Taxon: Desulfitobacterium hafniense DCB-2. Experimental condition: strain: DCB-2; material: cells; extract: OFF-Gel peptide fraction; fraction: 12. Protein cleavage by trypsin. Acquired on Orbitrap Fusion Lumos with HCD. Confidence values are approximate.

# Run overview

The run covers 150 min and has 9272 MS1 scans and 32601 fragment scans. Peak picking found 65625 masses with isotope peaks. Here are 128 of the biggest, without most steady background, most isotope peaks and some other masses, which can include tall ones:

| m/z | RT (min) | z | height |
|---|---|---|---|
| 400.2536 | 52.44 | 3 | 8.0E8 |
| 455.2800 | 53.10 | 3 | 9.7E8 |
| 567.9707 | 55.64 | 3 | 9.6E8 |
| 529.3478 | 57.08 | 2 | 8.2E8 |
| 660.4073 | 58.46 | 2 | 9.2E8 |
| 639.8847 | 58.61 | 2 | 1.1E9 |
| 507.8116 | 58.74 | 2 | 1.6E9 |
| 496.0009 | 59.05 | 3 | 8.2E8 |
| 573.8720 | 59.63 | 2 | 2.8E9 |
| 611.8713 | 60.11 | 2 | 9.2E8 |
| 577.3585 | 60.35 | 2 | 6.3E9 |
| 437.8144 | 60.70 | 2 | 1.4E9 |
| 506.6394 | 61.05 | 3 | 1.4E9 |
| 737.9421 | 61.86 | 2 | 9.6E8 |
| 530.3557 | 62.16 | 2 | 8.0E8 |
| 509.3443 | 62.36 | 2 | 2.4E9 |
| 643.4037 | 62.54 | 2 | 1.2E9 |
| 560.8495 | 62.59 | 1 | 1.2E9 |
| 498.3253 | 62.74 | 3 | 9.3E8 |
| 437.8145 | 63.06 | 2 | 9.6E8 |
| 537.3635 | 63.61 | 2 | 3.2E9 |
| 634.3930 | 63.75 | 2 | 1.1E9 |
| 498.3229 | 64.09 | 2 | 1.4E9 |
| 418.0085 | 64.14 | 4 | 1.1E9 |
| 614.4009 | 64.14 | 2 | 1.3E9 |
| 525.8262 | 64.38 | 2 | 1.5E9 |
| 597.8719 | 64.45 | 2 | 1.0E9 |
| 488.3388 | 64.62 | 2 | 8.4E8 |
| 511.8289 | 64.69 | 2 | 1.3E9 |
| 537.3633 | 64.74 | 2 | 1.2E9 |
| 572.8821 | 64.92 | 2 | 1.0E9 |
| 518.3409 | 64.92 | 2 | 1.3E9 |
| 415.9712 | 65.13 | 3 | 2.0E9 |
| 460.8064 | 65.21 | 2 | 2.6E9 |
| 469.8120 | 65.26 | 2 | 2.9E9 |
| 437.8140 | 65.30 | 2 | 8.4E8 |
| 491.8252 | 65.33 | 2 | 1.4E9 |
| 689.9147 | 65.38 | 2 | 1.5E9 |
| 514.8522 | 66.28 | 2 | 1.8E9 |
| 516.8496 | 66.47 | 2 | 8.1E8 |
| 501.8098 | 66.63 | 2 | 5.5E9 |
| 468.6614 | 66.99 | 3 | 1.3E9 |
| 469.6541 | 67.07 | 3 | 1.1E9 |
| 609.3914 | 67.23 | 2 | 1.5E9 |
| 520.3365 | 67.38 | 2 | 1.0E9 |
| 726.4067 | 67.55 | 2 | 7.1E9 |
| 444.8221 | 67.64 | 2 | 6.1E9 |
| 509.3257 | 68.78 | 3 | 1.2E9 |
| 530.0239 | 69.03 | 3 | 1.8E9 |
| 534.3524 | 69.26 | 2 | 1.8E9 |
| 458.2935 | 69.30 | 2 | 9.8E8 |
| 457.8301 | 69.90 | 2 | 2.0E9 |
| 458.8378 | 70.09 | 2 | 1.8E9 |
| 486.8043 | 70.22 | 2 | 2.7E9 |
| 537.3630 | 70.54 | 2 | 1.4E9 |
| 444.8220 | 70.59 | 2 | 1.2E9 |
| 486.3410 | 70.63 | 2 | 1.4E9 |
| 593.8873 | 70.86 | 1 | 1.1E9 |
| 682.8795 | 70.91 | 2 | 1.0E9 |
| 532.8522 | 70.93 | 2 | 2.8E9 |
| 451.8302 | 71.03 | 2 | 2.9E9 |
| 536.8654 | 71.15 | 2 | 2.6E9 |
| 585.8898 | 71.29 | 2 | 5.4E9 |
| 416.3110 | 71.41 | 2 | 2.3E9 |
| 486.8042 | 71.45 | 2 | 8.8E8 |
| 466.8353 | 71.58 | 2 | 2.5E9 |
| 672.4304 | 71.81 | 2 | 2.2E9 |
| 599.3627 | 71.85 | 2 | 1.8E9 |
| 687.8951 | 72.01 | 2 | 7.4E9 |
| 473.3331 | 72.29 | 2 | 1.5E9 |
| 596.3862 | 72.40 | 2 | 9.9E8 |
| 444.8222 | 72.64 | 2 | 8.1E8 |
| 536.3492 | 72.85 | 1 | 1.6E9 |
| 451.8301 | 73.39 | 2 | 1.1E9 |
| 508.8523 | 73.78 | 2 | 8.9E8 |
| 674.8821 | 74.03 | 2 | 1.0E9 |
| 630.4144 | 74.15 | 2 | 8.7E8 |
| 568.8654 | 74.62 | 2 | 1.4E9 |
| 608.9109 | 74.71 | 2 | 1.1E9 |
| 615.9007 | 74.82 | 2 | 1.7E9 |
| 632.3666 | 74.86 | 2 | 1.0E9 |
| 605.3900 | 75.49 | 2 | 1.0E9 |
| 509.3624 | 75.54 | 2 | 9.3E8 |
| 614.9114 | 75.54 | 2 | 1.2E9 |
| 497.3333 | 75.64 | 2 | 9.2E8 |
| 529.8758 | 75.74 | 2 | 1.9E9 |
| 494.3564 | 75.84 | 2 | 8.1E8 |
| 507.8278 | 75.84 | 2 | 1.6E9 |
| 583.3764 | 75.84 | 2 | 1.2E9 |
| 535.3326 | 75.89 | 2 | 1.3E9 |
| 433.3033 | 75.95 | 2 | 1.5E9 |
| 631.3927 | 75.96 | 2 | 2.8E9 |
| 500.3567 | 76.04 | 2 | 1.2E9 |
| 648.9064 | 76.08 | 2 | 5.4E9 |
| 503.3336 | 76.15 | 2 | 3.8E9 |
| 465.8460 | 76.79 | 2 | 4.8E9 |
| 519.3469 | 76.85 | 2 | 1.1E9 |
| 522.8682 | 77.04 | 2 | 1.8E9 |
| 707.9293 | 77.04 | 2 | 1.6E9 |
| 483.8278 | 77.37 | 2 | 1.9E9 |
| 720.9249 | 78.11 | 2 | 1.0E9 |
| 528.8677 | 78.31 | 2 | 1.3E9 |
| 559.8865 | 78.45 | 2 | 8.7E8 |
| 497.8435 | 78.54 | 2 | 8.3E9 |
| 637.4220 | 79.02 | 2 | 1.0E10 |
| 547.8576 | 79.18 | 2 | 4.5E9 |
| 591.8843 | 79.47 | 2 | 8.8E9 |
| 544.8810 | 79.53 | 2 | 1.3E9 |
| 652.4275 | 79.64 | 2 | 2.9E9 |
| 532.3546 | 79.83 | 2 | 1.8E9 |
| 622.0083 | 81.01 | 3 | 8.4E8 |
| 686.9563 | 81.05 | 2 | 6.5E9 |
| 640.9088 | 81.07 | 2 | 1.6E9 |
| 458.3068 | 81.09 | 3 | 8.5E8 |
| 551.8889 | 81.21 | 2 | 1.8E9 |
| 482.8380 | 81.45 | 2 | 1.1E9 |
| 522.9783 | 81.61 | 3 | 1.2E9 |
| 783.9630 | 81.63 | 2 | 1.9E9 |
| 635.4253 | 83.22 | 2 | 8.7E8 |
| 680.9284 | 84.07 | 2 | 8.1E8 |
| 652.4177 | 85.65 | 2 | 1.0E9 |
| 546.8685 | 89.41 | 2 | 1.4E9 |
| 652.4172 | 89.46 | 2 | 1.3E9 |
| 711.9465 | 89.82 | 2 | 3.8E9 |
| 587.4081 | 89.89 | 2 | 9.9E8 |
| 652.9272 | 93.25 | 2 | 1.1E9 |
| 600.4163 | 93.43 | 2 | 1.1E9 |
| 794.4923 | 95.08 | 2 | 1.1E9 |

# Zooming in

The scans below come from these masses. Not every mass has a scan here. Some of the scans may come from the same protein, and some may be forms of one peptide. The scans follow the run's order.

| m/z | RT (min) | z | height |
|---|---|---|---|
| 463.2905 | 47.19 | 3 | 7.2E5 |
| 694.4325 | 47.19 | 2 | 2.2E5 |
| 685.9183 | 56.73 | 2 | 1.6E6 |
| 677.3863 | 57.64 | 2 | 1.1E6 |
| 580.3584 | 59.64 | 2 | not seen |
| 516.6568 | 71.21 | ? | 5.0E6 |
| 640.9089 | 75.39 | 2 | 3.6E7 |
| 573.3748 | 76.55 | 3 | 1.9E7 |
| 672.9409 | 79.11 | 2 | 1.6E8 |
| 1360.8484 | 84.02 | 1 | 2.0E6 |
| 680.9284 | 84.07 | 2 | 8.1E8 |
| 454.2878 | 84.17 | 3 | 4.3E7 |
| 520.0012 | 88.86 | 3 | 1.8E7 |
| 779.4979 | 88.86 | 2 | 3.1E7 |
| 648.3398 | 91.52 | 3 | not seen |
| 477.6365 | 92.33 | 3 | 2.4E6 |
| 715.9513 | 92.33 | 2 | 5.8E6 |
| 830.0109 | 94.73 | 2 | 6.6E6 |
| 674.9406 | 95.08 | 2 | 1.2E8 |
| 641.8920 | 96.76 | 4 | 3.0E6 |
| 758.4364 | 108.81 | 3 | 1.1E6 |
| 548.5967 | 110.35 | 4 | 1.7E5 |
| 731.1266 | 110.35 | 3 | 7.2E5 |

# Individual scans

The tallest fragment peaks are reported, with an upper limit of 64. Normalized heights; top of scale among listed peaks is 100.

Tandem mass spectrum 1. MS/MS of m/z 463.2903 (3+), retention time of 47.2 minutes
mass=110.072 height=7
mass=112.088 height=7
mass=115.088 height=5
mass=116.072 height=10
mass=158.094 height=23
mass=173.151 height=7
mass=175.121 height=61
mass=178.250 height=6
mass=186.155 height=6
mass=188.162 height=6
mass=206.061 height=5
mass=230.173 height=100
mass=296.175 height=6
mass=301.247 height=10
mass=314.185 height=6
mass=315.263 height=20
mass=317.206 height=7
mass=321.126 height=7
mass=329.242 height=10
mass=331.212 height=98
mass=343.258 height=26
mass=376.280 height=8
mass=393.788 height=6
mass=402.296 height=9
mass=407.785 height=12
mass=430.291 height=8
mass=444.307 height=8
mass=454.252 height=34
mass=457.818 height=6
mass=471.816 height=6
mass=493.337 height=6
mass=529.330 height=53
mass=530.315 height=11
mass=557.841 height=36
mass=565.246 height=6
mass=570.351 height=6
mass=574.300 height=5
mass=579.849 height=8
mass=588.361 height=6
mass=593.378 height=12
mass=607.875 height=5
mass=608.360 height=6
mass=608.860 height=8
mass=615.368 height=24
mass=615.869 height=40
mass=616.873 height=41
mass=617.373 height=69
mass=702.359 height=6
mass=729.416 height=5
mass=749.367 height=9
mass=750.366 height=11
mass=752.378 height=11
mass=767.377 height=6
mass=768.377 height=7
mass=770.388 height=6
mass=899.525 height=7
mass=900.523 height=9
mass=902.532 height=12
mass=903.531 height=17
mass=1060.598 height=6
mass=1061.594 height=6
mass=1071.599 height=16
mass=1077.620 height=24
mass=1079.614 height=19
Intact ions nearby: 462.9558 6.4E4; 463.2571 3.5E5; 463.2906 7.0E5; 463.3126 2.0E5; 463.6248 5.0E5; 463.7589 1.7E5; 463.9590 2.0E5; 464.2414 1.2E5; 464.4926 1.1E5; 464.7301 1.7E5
Fragment assignments: 112.088 (R-NH3 immonium), 158.094 (y1-NH3), 175.121 (y1), 230.173 (whole tag), 301.247 (a1), 314.185 (y3-NH3), 329.242 (b1), 331.212 (y3), 407.785 (b3^2), 471.816 (b4^2), 529.330 (b5^2), 530.315 (y7^2), 557.841 (b6^2), 574.300 (y5), 702.359 (y6), 729.416 (internal-K[+229.1629]QQD)
Ranking:
1. [+229.1629]-VK[+229.1629]QQDGVR | near certain
Source protein: Xanthine dehydrogenase (Dhaf_3138, B8G0A0)

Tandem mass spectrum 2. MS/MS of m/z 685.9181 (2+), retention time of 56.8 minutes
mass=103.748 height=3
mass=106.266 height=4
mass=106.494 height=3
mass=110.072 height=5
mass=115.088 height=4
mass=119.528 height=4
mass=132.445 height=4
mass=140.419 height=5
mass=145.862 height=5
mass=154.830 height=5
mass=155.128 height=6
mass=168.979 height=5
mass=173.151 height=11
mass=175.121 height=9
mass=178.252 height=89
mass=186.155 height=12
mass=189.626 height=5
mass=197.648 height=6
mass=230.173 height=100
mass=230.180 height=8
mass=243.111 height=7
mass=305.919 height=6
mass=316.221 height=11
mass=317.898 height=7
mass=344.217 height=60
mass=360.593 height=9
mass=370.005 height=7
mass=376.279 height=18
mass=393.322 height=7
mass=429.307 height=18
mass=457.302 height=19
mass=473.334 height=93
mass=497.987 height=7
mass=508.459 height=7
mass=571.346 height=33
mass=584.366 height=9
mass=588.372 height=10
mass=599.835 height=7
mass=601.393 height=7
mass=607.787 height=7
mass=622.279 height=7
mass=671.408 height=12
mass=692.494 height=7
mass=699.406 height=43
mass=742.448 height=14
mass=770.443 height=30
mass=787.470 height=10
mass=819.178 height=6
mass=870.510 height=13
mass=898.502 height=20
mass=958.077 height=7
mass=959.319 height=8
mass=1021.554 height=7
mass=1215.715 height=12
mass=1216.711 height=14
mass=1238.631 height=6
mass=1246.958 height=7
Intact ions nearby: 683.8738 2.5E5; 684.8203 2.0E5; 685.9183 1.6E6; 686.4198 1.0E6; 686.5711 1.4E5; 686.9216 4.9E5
Fragment assignments: 230.173 (whole tag), 243.111 (internal-NQ), 316.221 (a1), 344.217 (b1), 376.279 (y1), 429.307 (a2), 457.302 (b2), 473.334 (y2), 571.346 (b3), 584.366 (y3-NH3), 601.393 (y3), 671.408 (a4), 699.406 (b4), 742.448 (a5), 770.443 (b5), 870.510 (a6), 898.502 (b6)
Ranking:
1. [+229.1629]-NLNQAQPK[+229.1629] | near certain
Source protein: a variant or close relative of Pyruvate:ferredoxin oxidoreductase (Dhaf_0054, B8FY18)

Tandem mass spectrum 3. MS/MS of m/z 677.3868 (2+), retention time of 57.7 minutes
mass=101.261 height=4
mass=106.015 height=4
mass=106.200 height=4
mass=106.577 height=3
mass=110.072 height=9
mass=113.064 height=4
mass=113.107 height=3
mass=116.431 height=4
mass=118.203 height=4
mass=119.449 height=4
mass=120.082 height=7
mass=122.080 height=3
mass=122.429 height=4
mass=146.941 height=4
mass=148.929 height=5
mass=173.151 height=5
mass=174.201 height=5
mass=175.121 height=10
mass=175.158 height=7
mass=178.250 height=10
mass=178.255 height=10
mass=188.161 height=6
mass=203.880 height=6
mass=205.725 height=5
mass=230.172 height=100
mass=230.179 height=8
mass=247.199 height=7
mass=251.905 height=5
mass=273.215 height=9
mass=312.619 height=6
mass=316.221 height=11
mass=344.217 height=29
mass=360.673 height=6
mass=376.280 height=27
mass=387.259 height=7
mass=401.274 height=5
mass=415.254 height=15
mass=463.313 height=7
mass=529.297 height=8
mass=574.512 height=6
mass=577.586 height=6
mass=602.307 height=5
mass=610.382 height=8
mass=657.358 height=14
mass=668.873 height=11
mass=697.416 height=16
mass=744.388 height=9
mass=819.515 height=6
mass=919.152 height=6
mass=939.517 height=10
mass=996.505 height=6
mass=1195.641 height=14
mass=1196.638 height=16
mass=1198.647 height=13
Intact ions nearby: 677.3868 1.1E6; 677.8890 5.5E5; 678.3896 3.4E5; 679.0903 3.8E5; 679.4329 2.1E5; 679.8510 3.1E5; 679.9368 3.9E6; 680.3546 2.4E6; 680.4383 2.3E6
Fragment assignments: 120.082 (F immonium), 230.172 (whole tag), 316.221 (a1), 344.217 (b1), 376.280 (y1), 387.259 (a2), 415.254 (b2), 463.313 (y2), 529.297 (b3), 610.382 (y3), 657.358 (b4), 668.873 (parent-NH3^2), 697.416 (y4), 744.388 (b5), 939.517 (y6)
Ranking:
1. [+229.1629]-NANQSFSK[+229.1629] | near certain
Source protein: Phage tape measure protein (Dhaf_4807, B8FZ50)

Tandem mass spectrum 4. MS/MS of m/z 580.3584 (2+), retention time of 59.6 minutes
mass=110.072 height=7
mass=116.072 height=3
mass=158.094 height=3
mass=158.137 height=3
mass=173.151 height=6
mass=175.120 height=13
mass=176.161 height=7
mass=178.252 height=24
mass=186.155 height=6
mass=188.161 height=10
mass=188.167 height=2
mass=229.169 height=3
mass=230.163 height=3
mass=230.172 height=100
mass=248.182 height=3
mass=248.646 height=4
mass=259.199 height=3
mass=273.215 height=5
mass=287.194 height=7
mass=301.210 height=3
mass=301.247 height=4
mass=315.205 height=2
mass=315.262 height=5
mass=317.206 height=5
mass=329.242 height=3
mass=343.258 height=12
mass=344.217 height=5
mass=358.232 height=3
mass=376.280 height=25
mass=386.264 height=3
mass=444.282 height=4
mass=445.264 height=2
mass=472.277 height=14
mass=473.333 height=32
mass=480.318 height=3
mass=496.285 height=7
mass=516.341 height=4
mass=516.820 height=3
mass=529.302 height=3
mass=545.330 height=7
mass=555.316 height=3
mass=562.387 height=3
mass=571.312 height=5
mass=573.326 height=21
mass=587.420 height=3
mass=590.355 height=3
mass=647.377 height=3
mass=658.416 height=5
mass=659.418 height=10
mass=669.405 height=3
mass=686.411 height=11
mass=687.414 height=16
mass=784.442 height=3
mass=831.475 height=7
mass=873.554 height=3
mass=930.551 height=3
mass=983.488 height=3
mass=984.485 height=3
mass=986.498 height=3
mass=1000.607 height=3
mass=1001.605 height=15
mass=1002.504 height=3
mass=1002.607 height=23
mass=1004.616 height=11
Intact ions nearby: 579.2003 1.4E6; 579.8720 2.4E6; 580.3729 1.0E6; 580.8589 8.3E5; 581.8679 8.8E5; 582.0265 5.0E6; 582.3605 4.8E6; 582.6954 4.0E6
Fragment assignments: 110.072 (H immonium), 230.172 (whole tag), 301.247 (a1), 329.242 (b1), 376.280 (y1), 386.264 (b2), 590.355 (b4), 647.377 (b5), 784.442 (b6), 831.475 (y6)
Ranking:
1. [+229.1629]-VGGFGHK[+229.1629] | likely
Source protein: Uncharacterized protein (Dhaf_3108, B8G070), if the peptide is right

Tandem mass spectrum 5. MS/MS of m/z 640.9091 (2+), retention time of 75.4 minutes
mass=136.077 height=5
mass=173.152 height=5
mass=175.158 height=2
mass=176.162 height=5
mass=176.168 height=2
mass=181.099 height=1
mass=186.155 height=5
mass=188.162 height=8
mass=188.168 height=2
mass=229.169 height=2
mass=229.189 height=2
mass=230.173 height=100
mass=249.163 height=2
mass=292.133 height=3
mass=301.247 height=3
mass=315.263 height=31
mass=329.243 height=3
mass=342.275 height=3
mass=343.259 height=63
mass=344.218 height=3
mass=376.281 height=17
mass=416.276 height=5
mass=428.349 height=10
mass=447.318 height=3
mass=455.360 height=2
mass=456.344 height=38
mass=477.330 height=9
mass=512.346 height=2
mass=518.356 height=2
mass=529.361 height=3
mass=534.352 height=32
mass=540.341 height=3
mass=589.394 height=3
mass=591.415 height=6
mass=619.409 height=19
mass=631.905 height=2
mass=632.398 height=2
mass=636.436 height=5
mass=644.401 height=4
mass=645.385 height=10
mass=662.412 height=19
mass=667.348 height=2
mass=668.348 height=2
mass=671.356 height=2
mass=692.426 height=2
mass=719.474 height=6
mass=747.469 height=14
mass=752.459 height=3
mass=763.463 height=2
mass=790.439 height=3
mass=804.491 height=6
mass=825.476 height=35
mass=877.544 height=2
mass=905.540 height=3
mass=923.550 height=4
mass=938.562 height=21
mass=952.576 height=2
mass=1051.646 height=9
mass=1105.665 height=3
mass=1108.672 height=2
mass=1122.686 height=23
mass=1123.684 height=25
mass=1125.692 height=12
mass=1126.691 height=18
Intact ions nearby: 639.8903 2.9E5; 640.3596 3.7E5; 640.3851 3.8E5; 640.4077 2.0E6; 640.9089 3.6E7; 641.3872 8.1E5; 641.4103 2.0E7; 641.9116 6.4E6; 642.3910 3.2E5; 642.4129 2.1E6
Fragment assignments: 136.077 (Y immonium), 230.173 (whole tag), 292.133 (internal-YQ), 315.263 (a1), 343.259 (b1), 376.281 (y1), 428.349 (a2), 456.344 (b2), 477.330 (y2), 534.352 (y3), 591.415 (a3), 619.409 (b3), 631.905 (parent-H2O^2), 632.398 (parent-NH3^2), 644.401 (y4-H2O), 645.385 (y4-NH3), 662.412 (y4), 719.474 (a4), 747.469 (b4), 804.491 (b5), 825.476 (y5), 877.544 (a6), 905.540 (b6), 938.562 (y6)
Ranking:
1. [+229.1629]-LIYQGTK[+229.1629] | near certain
Source protein: Aminotransferase class I and II (Dhaf_2948, B8FYP8)

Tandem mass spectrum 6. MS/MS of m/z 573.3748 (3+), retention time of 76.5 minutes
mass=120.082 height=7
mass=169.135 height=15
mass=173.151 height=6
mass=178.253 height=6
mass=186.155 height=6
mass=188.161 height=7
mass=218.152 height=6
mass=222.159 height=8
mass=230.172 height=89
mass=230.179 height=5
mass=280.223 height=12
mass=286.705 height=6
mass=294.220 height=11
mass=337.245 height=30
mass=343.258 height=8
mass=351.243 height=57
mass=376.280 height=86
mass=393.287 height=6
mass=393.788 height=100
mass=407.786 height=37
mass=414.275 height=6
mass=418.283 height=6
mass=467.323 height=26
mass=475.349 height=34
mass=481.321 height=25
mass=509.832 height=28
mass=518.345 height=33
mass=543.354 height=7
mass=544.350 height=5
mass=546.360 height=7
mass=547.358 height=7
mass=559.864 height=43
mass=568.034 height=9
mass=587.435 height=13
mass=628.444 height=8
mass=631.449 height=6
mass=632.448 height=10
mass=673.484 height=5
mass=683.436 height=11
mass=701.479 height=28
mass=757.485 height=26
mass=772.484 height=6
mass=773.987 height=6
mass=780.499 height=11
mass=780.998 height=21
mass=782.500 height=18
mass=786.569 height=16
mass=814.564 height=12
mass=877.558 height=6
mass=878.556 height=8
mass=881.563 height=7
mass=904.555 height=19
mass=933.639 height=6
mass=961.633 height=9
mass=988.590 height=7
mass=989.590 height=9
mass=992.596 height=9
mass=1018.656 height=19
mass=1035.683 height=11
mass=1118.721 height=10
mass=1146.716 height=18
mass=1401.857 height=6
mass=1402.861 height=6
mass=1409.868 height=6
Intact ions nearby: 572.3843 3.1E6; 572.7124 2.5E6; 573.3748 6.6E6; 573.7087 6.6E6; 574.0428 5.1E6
Fragment assignments: 120.082 (F immonium), 230.172 (whole tag), 286.705 (y3^2), 294.220 (b1^2), 351.243 (b2^2), 376.280 (y1), 407.786 (b3^2), 475.349 (y2), 481.321 (b4^2), 509.832 (b5^2), 587.435 (b1), 673.484 (a2), 683.436 (y4-NH3), 701.479 (b2), 757.485 (y5), 786.569 (a3), 814.564 (b3), 904.555 (y6), 933.639 (a4), 961.633 (b4), 1018.656 (b5), 1118.721 (a6), 1146.716 (b6)
Ranking:
1. [+229.1629]-K[+229.1629]NIFGQPVK[+229.1629] | near certain
Source protein: Pyruvate:ferredoxin oxidoreductase (Dhaf_0054, B8FY18)

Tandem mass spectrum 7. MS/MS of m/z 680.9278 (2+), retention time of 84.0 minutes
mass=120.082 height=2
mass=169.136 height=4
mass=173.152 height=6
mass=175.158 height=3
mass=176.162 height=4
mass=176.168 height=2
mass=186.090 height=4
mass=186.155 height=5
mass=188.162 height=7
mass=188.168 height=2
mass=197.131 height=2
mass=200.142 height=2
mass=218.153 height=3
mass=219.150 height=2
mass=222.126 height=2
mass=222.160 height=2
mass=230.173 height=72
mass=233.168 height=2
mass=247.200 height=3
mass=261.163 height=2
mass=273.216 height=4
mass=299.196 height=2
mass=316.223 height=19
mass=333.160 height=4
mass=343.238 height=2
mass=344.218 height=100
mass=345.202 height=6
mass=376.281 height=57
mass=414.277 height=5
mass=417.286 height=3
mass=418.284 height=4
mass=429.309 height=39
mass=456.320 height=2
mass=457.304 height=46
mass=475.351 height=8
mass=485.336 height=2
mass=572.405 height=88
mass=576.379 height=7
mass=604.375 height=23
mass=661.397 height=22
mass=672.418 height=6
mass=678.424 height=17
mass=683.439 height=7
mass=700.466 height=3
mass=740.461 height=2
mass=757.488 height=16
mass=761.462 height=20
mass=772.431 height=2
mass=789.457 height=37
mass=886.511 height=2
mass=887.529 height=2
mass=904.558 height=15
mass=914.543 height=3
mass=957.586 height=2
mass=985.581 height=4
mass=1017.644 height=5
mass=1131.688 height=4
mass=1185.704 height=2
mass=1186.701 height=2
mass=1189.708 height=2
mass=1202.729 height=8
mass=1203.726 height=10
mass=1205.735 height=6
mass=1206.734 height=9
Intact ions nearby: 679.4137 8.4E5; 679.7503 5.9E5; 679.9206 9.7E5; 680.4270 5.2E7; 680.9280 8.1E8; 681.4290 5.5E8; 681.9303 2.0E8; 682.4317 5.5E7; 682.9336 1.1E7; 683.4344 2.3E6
Relative to scan 6, this peptide measures about 357.26 Da lighter. The peaks in common include that scan's y1, y2, y5 and y6. Moved by the same mass: scan 6's b2 to 344.218 (b1 here), b3 to 457.304 (b2 here), b4 to 604.375 (b3 here), b5 to 661.397 (b4 here), b6 to 789.457 (b5 here).
Fragment assignments: 120.082 (F immonium), 169.136 (internal-PV-CO), 186.090 (internal-GQ), 197.131 (internal-PV), 230.173 (whole tag), 233.168 (internal-IF-CO), 261.163 (internal-IF), 316.223 (a1), 333.160 (internal-FGQ), 344.218 (b1), 376.281 (y1), 429.309 (a2), 457.304 (b2), 475.351 (y2), 572.405 (y3), 576.379 (a3), 604.375 (b3), 661.397 (b4), 672.418 (parent-NH3^2), 683.439 (y4-NH3), 700.466 (y4), 740.461 (y5-NH3), 757.488 (y5), 761.462 (a5), 772.431 (b5-NH3), 789.457 (b5), 886.511 (b6), 887.529 (y6-NH3), 904.558 (y6), 957.586 (a7), 985.581 (b7), 1017.644 (y7)
Ranking:
1. [+229.1629]-NIFGQPVK[+229.1629] | near certain
Source protein: Pyruvate:ferredoxin oxidoreductase (Dhaf_0054, B8FY18)

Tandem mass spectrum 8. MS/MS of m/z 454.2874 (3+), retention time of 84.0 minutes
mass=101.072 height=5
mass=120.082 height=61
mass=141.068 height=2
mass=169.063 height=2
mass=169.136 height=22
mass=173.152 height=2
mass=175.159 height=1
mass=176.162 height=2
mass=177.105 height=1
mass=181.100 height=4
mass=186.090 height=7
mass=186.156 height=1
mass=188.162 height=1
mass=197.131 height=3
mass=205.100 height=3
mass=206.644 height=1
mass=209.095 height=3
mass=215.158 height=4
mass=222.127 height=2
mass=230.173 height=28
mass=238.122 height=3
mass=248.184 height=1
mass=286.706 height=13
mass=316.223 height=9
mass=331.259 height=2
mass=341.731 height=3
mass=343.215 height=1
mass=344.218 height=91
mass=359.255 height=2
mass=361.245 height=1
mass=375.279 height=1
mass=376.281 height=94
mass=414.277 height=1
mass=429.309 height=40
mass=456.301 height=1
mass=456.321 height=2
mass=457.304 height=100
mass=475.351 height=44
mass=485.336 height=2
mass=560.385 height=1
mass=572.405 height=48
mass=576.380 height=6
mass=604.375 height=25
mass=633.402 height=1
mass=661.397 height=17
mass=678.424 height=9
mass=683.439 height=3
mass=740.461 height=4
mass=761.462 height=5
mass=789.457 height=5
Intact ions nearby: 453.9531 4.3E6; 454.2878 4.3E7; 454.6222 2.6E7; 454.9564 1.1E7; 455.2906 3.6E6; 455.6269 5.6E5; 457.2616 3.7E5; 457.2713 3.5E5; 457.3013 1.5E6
Same neutral mass as scan 7, in a different charge state and at about the same time. The peaks in common include scan 7's b1, b2, b3, b4, b5, y1, y2 and y3.
Fragment assignments: 101.072 (Q immonium), 120.082 (F immonium), 169.136 (internal-PV-CO), 177.105 (internal-FG-CO), 186.090 (internal-GQ), 197.131 (internal-PV), 205.100 (internal-FG), 230.173 (whole tag), 286.706 (y3^2), 316.223 (a1), 344.218 (b1), 359.255 (y1-NH3), 376.281 (y1), 429.309 (a2), 457.304 (b2), 475.351 (y2), 572.405 (y3), 576.380 (a3), 604.375 (b3), 633.402 (a4), 661.397 (b4), 683.439 (y4-NH3), 740.461 (y5-NH3), 761.462 (a5), 789.457 (b5)
Ranking:
1. [+229.1629]-NIFGQPVK[+229.1629] | near certain
Source protein: Pyruvate:ferredoxin oxidoreductase (Dhaf_0054, B8FY18)

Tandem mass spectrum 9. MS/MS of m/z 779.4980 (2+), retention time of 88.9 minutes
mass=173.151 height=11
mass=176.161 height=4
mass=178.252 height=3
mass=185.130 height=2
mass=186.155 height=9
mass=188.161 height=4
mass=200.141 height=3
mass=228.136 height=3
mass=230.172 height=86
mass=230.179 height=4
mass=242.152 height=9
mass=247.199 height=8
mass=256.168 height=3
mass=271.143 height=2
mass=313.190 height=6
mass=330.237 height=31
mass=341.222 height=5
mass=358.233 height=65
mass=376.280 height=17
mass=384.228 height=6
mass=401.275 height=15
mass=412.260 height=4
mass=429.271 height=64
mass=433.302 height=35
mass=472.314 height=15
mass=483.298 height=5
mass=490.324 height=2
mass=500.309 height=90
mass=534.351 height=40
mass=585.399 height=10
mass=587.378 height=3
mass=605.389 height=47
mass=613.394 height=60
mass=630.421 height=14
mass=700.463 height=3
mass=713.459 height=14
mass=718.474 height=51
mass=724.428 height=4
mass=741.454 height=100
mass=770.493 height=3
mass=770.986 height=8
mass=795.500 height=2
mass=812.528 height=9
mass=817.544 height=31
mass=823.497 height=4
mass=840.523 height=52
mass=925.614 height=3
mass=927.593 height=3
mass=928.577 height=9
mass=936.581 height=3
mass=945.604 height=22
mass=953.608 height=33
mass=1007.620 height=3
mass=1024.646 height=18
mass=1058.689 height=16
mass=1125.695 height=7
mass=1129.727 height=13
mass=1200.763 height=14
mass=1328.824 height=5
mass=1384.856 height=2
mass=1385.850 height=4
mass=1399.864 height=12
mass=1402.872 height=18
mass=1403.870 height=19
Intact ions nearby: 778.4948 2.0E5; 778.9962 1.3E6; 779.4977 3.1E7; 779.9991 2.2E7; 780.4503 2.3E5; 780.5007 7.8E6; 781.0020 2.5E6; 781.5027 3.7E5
Fragment assignments: 185.130 (internal-AL), 200.141 (internal-QV-CO), 228.136 (internal-QV), 230.172 (whole tag), 242.152 (internal-LQ), 256.168 (internal-AAL), 313.190 (internal-ALQ), 330.237 (a1), 341.222 (internal-LQV), 358.233 (b1), 376.280 (y1), 384.228 (internal-AALQ), 401.275 (a2), 412.260 (internal-ALQV), 429.271 (b2), 433.302 (y2), 472.314 (a3), 500.309 (b3), 534.351 (y3), 585.399 (a4), 587.378 (y4-H2O), 605.389 (y4), 613.394 (b4), 700.463 (y5-H2O), 713.459 (a5), 718.474 (y5), 724.428 (b5-NH3), 741.454 (b5), 770.493 (parent-H2O^2), 770.986 (parent-NH3^2), 812.528 (a6), 817.544 (y6), 823.497 (b6-NH3), 840.523 (b6), 925.614 (a7), 927.593 (y7-H2O), 928.577 (y7-NH3), 936.581 (b7-NH3), 945.604 (y7), 953.608 (b7), 1007.620 (b8-NH3), 1024.646 (b8), 1058.689 (y8), 1125.695 (b9), 1129.727 (y9), 1200.763 (y10)
Ranking:
1. [+229.1629]-QAALQVLATGK[+229.1629] | near certain
Source protein: Xanthine dehydrogenase (Dhaf_3138, B8G0A0)

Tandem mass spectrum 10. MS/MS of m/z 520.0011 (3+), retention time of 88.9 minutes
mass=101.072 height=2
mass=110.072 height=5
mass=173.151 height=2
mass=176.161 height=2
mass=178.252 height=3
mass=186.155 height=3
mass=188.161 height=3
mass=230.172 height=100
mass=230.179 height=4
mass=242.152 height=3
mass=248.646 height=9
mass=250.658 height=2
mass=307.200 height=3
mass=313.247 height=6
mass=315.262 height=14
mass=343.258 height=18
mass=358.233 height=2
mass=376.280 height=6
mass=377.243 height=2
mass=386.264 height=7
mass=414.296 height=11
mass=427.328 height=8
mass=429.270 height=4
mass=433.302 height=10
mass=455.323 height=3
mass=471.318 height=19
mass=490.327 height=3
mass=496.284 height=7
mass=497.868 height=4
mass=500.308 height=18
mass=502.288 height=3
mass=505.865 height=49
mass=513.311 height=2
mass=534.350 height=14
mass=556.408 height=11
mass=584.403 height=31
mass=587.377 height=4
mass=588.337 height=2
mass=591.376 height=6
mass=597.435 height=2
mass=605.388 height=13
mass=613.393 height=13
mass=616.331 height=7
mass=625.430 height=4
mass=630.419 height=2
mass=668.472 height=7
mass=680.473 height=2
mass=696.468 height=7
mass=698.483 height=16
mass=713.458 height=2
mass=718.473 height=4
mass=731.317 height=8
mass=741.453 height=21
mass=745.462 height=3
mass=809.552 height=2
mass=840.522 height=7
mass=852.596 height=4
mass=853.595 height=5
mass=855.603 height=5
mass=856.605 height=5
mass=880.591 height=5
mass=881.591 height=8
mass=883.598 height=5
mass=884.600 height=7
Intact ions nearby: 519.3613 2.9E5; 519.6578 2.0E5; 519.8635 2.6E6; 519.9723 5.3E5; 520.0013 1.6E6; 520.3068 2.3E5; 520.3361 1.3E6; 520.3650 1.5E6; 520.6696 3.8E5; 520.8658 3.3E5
Same neutral mass as scan 9, at another charge and at about the same time. Shared peaks include that scan's b4, b5, b6, y1, y2, y3, y4 and y5.
Fragment assignments: 101.072 (Q immonium), 230.172 (whole tag), 358.233 (b1), 376.280 (y1), 429.270 (b2), 433.302 (y2), 500.308 (b3), 534.350 (y3), 587.377 (y4-H2O), 605.388 (y4), 613.393 (b4), 713.458 (a5), 718.473 (y5), 741.453 (b5), 840.522 (b6)
Ranking:
1. [+229.1629]-QAALQVLATGK[+229.1629] | near certain
Source protein: Xanthine dehydrogenase (Dhaf_3138, B8G0A0)

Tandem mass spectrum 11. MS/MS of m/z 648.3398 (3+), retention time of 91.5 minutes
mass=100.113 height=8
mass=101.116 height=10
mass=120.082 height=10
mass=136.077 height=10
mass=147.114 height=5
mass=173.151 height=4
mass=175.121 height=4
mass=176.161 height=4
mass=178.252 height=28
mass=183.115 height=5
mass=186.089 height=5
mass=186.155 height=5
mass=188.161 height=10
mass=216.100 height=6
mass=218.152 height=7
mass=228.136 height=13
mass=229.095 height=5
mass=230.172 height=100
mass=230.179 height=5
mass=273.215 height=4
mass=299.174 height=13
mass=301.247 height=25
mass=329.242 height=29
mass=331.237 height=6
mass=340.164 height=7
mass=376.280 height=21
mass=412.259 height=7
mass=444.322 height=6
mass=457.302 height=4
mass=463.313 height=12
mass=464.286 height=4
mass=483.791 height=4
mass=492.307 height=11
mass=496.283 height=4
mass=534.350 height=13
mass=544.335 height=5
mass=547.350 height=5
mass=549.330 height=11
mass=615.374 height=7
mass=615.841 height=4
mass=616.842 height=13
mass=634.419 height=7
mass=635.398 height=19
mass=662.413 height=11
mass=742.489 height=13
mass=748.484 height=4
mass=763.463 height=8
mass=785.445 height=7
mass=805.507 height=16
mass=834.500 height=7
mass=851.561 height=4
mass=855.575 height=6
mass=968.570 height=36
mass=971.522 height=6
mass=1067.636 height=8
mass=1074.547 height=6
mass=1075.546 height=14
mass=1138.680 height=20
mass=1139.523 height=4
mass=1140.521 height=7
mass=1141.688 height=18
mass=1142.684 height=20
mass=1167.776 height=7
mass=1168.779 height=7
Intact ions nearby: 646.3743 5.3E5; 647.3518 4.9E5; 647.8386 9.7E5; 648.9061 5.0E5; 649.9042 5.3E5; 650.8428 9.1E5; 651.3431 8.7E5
Fragment assignments: no ion series assigned
Ranking: not identified

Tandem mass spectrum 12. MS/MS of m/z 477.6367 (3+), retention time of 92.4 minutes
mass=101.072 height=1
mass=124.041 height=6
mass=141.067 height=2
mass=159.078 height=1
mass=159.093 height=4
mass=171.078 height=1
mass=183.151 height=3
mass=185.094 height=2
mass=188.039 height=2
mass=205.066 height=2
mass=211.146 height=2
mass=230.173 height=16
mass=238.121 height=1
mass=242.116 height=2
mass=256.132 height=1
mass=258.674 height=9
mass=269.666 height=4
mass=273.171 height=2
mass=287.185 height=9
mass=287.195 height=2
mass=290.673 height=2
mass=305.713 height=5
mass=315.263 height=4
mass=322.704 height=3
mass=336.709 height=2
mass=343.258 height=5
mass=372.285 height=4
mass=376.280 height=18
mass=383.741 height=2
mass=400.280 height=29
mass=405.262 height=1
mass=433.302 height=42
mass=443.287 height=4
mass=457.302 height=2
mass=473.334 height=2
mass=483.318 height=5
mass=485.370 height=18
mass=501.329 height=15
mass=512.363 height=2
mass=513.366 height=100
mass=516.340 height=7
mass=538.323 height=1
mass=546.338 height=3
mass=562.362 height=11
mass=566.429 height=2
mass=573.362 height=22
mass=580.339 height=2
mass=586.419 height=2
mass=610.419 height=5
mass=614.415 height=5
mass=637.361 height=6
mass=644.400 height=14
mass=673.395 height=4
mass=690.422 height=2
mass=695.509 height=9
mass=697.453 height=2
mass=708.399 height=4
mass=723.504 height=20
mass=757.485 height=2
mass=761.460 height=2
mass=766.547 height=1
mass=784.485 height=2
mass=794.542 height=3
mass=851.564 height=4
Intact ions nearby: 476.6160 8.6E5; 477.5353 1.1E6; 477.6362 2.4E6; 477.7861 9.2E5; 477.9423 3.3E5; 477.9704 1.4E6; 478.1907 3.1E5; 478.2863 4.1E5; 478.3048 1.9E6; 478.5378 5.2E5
Fragment assignments: 183.151 (internal-LP-CO), 205.066 (internal-GM[+15.9949]), 211.146 (internal-LP), 230.173 (whole tag), 258.674 (y3-CH4SO^2), 290.673 (y3^2), 315.263 (a1), 343.258 (b1), 372.285 (a2), 376.280 (y1), 400.280 (b2), 433.302 (y2), 485.370 (a3), 513.366 (b3), 516.340 (y3-CH4SO), 573.362 (y4-CH4SO), 580.339 (y3), 610.419 (b4), 637.361 (y4), 644.400 (y5-CH4SO), 695.509 (a5), 708.399 (y5), 723.504 (b5), 757.485 (y6-CH4SO), 766.547 (a6), 794.542 (b6), 851.564 (b7)
Ranking:
1. [+229.1629]-IGLPLAGM[+15.9949]GK[+229.1629] | near certain
Source protein: Xanthine dehydrogenase (Dhaf_3138, B8G0A0)

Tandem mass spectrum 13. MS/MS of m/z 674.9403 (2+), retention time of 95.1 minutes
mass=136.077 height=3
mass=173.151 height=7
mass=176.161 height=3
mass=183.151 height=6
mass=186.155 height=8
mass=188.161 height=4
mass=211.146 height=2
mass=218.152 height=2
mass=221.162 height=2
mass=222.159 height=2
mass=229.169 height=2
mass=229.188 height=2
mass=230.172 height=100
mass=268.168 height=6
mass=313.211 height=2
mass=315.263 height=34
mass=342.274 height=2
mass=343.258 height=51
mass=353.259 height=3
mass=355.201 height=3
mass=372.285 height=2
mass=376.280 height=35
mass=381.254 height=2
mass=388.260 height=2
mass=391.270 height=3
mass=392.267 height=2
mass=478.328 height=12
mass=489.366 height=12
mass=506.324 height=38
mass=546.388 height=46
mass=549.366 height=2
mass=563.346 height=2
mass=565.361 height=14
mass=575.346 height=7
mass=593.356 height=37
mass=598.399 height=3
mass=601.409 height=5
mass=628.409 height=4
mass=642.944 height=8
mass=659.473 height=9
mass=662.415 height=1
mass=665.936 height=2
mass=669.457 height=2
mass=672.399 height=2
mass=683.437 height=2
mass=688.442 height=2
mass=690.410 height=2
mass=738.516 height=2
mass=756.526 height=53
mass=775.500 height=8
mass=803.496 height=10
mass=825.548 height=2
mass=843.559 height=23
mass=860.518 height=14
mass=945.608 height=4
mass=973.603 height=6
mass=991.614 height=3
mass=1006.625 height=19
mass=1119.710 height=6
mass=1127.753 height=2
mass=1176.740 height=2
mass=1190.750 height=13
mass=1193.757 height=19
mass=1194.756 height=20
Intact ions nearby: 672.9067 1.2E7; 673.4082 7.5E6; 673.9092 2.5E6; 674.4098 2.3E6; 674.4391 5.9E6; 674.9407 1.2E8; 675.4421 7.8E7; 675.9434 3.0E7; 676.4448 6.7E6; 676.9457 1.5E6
Fragment assignments: 136.077 (Y immonium), 183.151 (internal-PI-CO), 211.146 (internal-PI), 230.172 (whole tag), 268.168 (internal-PIG), 315.263 (a1), 343.258 (b1), 355.201 (internal-SPIG), 376.280 (y1), 381.254 (internal-PIGL), 478.328 (a2), 489.366 (y2), 506.324 (b2), 546.388 (y3), 565.361 (a3), 575.346 (b3-H2O), 593.356 (b3), 659.473 (y4), 662.415 (a4), 665.936 (parent-H2O^2), 672.399 (b4-H2O), 690.410 (b4), 756.526 (y5), 775.500 (a5), 803.496 (b5), 825.548 (y6-H2O), 843.559 (y6), 860.518 (b6), 945.608 (a7), 973.603 (b7), 1006.625 (y7)
Ranking:
1. [+229.1629]-LYSPIGLK[+229.1629] | near certain
Source protein: Xanthine dehydrogenase (Dhaf_3138, B8G0A0)

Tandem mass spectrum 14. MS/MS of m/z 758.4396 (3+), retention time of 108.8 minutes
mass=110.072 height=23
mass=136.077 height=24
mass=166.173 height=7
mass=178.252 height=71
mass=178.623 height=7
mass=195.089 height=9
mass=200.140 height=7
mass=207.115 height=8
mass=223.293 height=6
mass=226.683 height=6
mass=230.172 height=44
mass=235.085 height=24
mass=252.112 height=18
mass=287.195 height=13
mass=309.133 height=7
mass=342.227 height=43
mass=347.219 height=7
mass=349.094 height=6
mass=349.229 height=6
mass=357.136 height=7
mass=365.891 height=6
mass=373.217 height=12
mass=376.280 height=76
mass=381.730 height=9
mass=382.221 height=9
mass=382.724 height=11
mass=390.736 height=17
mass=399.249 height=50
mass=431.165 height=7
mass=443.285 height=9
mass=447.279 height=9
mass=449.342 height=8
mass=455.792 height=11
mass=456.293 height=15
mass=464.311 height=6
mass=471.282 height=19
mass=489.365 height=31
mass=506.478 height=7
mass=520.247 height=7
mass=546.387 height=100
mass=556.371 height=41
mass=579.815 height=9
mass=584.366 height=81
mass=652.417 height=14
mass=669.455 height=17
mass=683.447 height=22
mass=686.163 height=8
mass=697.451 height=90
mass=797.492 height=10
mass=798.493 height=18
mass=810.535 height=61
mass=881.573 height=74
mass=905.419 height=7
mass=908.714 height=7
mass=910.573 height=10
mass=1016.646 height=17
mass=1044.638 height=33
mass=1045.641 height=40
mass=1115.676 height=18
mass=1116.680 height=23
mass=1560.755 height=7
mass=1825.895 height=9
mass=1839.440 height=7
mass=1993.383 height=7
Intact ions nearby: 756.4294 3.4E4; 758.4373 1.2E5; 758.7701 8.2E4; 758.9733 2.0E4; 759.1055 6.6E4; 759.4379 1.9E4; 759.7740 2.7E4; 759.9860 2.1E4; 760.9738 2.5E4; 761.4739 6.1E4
Fragment assignments: 110.072 (H immonium), 136.077 (Y immonium), 195.089 (internal-HG), 230.172 (whole tag), 252.112 (internal-NH), 287.195 (b1), 309.133 (internal-NHG), 342.227 (y4^2), 376.280 (y1), 390.736 (y5-NH3^2), 399.249 (y5^2), 443.285 (a3), 447.279 (y6-NH3^2), 455.792 (y6^2), 456.293 (y6^2+i), 471.282 (b3), 489.365 (y2), 546.387 (y3), 556.371 (a4), 584.366 (b4), 669.455 (a5), 683.447 (y4), 697.451 (b5), 797.492 (y5), 798.493 (y5+i), 810.535 (b6), 881.573 (b7), 910.573 (y6), 1016.646 (a8), 1044.638 (b8), 1045.641 (b8+i), 1115.676 (b9), 1116.680 (b9+i)
Ranking:
1. [+229.1629]-GPSIIIAYASC[+57.0215]INHGIK[+229.1629] with an M+1 precursor | near certain
Source protein: a variant or close relative of Pyruvate:ferredoxin oxidoreductase (Dhaf_0054, B8FY18)

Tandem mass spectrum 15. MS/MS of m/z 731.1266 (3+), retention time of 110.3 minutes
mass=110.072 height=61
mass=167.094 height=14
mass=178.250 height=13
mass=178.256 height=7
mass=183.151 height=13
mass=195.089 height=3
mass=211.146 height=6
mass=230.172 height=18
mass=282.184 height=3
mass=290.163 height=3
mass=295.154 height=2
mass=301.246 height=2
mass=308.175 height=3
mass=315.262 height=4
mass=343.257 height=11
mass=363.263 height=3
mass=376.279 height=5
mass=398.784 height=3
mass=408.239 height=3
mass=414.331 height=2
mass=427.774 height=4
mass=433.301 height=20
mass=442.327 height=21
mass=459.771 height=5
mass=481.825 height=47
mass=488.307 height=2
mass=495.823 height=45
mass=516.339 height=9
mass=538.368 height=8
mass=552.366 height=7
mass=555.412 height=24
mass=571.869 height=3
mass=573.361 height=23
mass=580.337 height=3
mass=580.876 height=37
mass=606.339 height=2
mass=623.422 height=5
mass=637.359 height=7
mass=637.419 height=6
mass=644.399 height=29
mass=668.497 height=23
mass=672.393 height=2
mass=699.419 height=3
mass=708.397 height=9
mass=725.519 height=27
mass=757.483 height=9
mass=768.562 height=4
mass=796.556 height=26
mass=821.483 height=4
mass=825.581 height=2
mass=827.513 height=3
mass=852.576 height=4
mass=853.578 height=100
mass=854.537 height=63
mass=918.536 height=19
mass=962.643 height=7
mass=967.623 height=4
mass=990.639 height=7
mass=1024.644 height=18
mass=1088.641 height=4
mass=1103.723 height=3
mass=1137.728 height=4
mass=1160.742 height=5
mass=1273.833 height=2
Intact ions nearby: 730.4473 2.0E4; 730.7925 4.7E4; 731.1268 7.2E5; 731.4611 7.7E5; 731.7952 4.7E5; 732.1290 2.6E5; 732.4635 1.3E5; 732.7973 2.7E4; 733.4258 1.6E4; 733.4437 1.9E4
Relative to scan 12, this peptide measures about 760.47 Da heavier. The peaks in common include that scan's b1, y1, y2, y3, y4 and y5. Moved by the same mass: that scan's b2 to 1160.742 (b10 here), b3 to 1273.833 (b11 here).
Fragment assignments: 110.072 (H immonium), 167.094 (internal-GH-CO), 183.151 (internal-LP-CO), 195.089 (internal-GH), 211.146 (internal-LP), 230.172 (whole tag), 282.184 (internal-PLA), 308.175 (internal-GHI), 315.262 (a1), 343.257 (b1), 376.279 (y1), 414.331 (a2), 427.774 (y7-CH4SO^2), 433.301 (y2), 442.327 (b2), 459.771 (y7^2), 495.823 (b8^2), 516.339 (y3-CH4SO), 552.366 (b9^2), 555.412 (b3), 571.869 (b10-H2O^2), 573.361 (y4-CH4SO), 580.337 (y3), 580.876 (b10^2), 637.359 (y4), 637.419 (b11^2), 644.399 (y5-CH4SO), 668.497 (b4), 708.397 (y5), 725.519 (b5), 757.483 (y6-CH4SO), 768.562 (a6), 796.556 (b6), 821.483 (y6), 825.581 (a7), 853.578 (b7), 854.537 (y7-CH4SO), 918.536 (y7), 962.643 (a8), 967.623 (y8-CH4SO), 990.639 (b8), 1024.644 (y9-CH4SO), 1088.641 (y9), 1103.723 (b9), 1137.728 (y10-CH4SO), 1160.742 (b10), 1273.833 (b11)
Ranking:
1. [+229.1629]-LVILGAGHIGLPLAGM[+15.9949]GK[+229.1629] | near certain
Source protein: Xanthine dehydrogenase (Dhaf_3138, B8G0A0)

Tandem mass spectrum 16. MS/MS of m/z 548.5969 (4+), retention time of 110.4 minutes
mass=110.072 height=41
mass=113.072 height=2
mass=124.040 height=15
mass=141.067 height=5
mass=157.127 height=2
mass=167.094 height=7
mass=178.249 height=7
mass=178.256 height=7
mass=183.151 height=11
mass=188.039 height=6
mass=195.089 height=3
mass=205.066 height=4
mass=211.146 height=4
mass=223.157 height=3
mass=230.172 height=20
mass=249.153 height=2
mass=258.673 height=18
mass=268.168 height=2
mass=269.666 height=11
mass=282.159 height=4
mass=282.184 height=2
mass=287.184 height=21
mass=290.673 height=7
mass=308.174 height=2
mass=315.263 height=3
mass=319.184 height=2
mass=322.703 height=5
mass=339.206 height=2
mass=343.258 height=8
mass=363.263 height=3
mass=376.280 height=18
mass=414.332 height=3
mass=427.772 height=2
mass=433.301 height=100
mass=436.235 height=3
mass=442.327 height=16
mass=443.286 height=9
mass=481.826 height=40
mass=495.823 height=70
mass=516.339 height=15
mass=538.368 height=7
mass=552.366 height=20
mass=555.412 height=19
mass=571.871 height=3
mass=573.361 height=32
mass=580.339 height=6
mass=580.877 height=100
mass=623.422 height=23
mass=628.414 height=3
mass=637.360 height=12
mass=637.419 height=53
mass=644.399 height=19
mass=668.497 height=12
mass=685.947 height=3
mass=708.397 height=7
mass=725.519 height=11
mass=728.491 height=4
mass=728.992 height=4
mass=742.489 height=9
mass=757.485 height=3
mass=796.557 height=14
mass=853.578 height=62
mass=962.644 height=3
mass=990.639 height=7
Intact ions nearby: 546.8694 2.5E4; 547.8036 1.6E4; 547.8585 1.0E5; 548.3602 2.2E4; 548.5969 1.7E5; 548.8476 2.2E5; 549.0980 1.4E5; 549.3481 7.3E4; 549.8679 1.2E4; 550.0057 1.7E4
Same neutral mass as scan 15, at another charge and at about the same time. The peaks in common include that scan's b9^2, b10^2, b11^2, y1, y2, y3, y4 and y5.
Fragment assignments: 110.072 (H immonium), 167.094 (internal-GH-CO), 183.151 (internal-LP-CO), 195.089 (internal-GH), 205.066 (internal-GM[+15.9949]), 211.146 (internal-LP), 230.172 (whole tag), 258.673 (y3-CH4SO^2), 268.168 (internal-GLP), 282.159 (y3-NH3^2), 282.184 (internal-PLA), 287.184 (y4-CH4SO^2), 290.673 (y3^2), 308.174 (internal-GHI), 315.263 (a1), 319.184 (y4^2), 339.206 (internal-PLAG), 343.258 (b1), 376.280 (y1), 414.332 (a2), 433.301 (y2), 442.327 (b2), 495.823 (b8^2), 516.339 (y3-CH4SO), 552.366 (b9^2), 555.412 (b3), 571.871 (b10-H2O^2), 573.361 (y4-CH4SO), 580.339 (y3), 580.877 (b10^2), 628.414 (b11-H2O^2), 637.360 (y4), 637.419 (b11^2), 644.399 (y5-CH4SO), 668.497 (b4), 685.947 (b12^2), 708.397 (y5), 725.519 (b5), 742.489 (b13^2), 757.485 (y6-CH4SO), 796.557 (b6), 853.578 (b7), 962.644 (a8), 990.639 (b8)
Ranking:
1. [+229.1629]-LVILGAGHIGLPLAGM[+15.9949]GK[+229.1629] | near certain
Source protein: Xanthine dehydrogenase (Dhaf_3138, B8G0A0)

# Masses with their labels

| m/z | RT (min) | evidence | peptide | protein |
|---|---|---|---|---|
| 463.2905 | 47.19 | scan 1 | [+229.1629]-VK[+229.1629]QQDGVR | Xanthine dehydrogenase (B8G0A0) |
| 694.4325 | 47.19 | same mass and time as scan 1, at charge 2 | [+229.1629]-VK[+229.1629]QQDGVR | Xanthine dehydrogenase (B8G0A0) |
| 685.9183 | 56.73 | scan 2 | [+229.1629]-NLNQAQPK[+229.1629] | a variant or close relative of Pyruvate:ferredoxin oxidoreductase (B8FY18) |
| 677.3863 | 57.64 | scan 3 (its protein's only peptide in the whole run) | [+229.1629]-NANQSFSK[+229.1629] | Phage tape measure protein (B8FZ50) (rests on one peptide) |
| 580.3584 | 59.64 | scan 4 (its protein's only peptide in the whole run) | [+229.1629]-VGGFGHK[+229.1629] (uncertain) | Uncharacterized protein (B8G070), if the peptide is right (rests on one peptide) |
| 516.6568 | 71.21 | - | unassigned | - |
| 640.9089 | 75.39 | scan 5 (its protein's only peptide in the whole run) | [+229.1629]-LIYQGTK[+229.1629] | Aminotransferase class I and II (B8FYP8) (rests on one peptide) |
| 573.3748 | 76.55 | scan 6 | [+229.1629]-K[+229.1629]NIFGQPVK[+229.1629] | Pyruvate:ferredoxin oxidoreductase (B8FY18) |
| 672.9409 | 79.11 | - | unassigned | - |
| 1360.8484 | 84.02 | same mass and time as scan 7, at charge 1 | [+229.1629]-NIFGQPVK[+229.1629] | Pyruvate:ferredoxin oxidoreductase (B8FY18) |
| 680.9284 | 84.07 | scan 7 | [+229.1629]-NIFGQPVK[+229.1629] | Pyruvate:ferredoxin oxidoreductase (B8FY18) |
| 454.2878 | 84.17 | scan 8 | [+229.1629]-NIFGQPVK[+229.1629] | Pyruvate:ferredoxin oxidoreductase (B8FY18) |
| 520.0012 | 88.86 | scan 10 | [+229.1629]-QAALQVLATGK[+229.1629] | Xanthine dehydrogenase (B8G0A0) |
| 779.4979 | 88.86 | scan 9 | [+229.1629]-QAALQVLATGK[+229.1629] | Xanthine dehydrogenase (B8G0A0) |
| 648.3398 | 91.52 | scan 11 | unassigned | - |
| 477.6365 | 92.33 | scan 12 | [+229.1629]-IGLPLAGM[+15.9949]GK[+229.1629] | Xanthine dehydrogenase (B8G0A0) |
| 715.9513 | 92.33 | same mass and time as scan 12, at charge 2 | [+229.1629]-IGLPLAGM[+15.9949]GK[+229.1629] | Xanthine dehydrogenase (B8G0A0) |
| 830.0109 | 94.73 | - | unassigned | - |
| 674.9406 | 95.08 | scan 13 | [+229.1629]-LYSPIGLK[+229.1629] | Xanthine dehydrogenase (B8G0A0) |
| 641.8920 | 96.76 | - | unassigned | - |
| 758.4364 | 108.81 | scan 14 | [+229.1629]-GPSIIIAYASC[+57.0215]INHGIK[+229.1629] with an M+1 precursor | a variant or close relative of Pyruvate:ferredoxin oxidoreductase (B8FY18) |
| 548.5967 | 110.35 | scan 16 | [+229.1629]-LVILGAGHIGLPLAGM[+15.9949]GK[+229.1629] | Xanthine dehydrogenase (B8G0A0) |
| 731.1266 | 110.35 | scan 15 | [+229.1629]-LVILGAGHIGLPLAGM[+15.9949]GK[+229.1629] | Xanthine dehydrogenase (B8G0A0) |

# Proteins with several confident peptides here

- Scans 1, 9, 10, 12, 13, 15 and 16: 5 peptides of Xanthine dehydrogenase (Dhaf_3138, B8G0A0). These scans cover residues 62-72, 212-229, 330-337 and 365-372 of its 398 residues.
- Scans 2, 6, 7, 8 and 14: 4 peptides of Pyruvate:ferredoxin oxidoreductase (Dhaf_0054, B8FY18) or of its close relatives.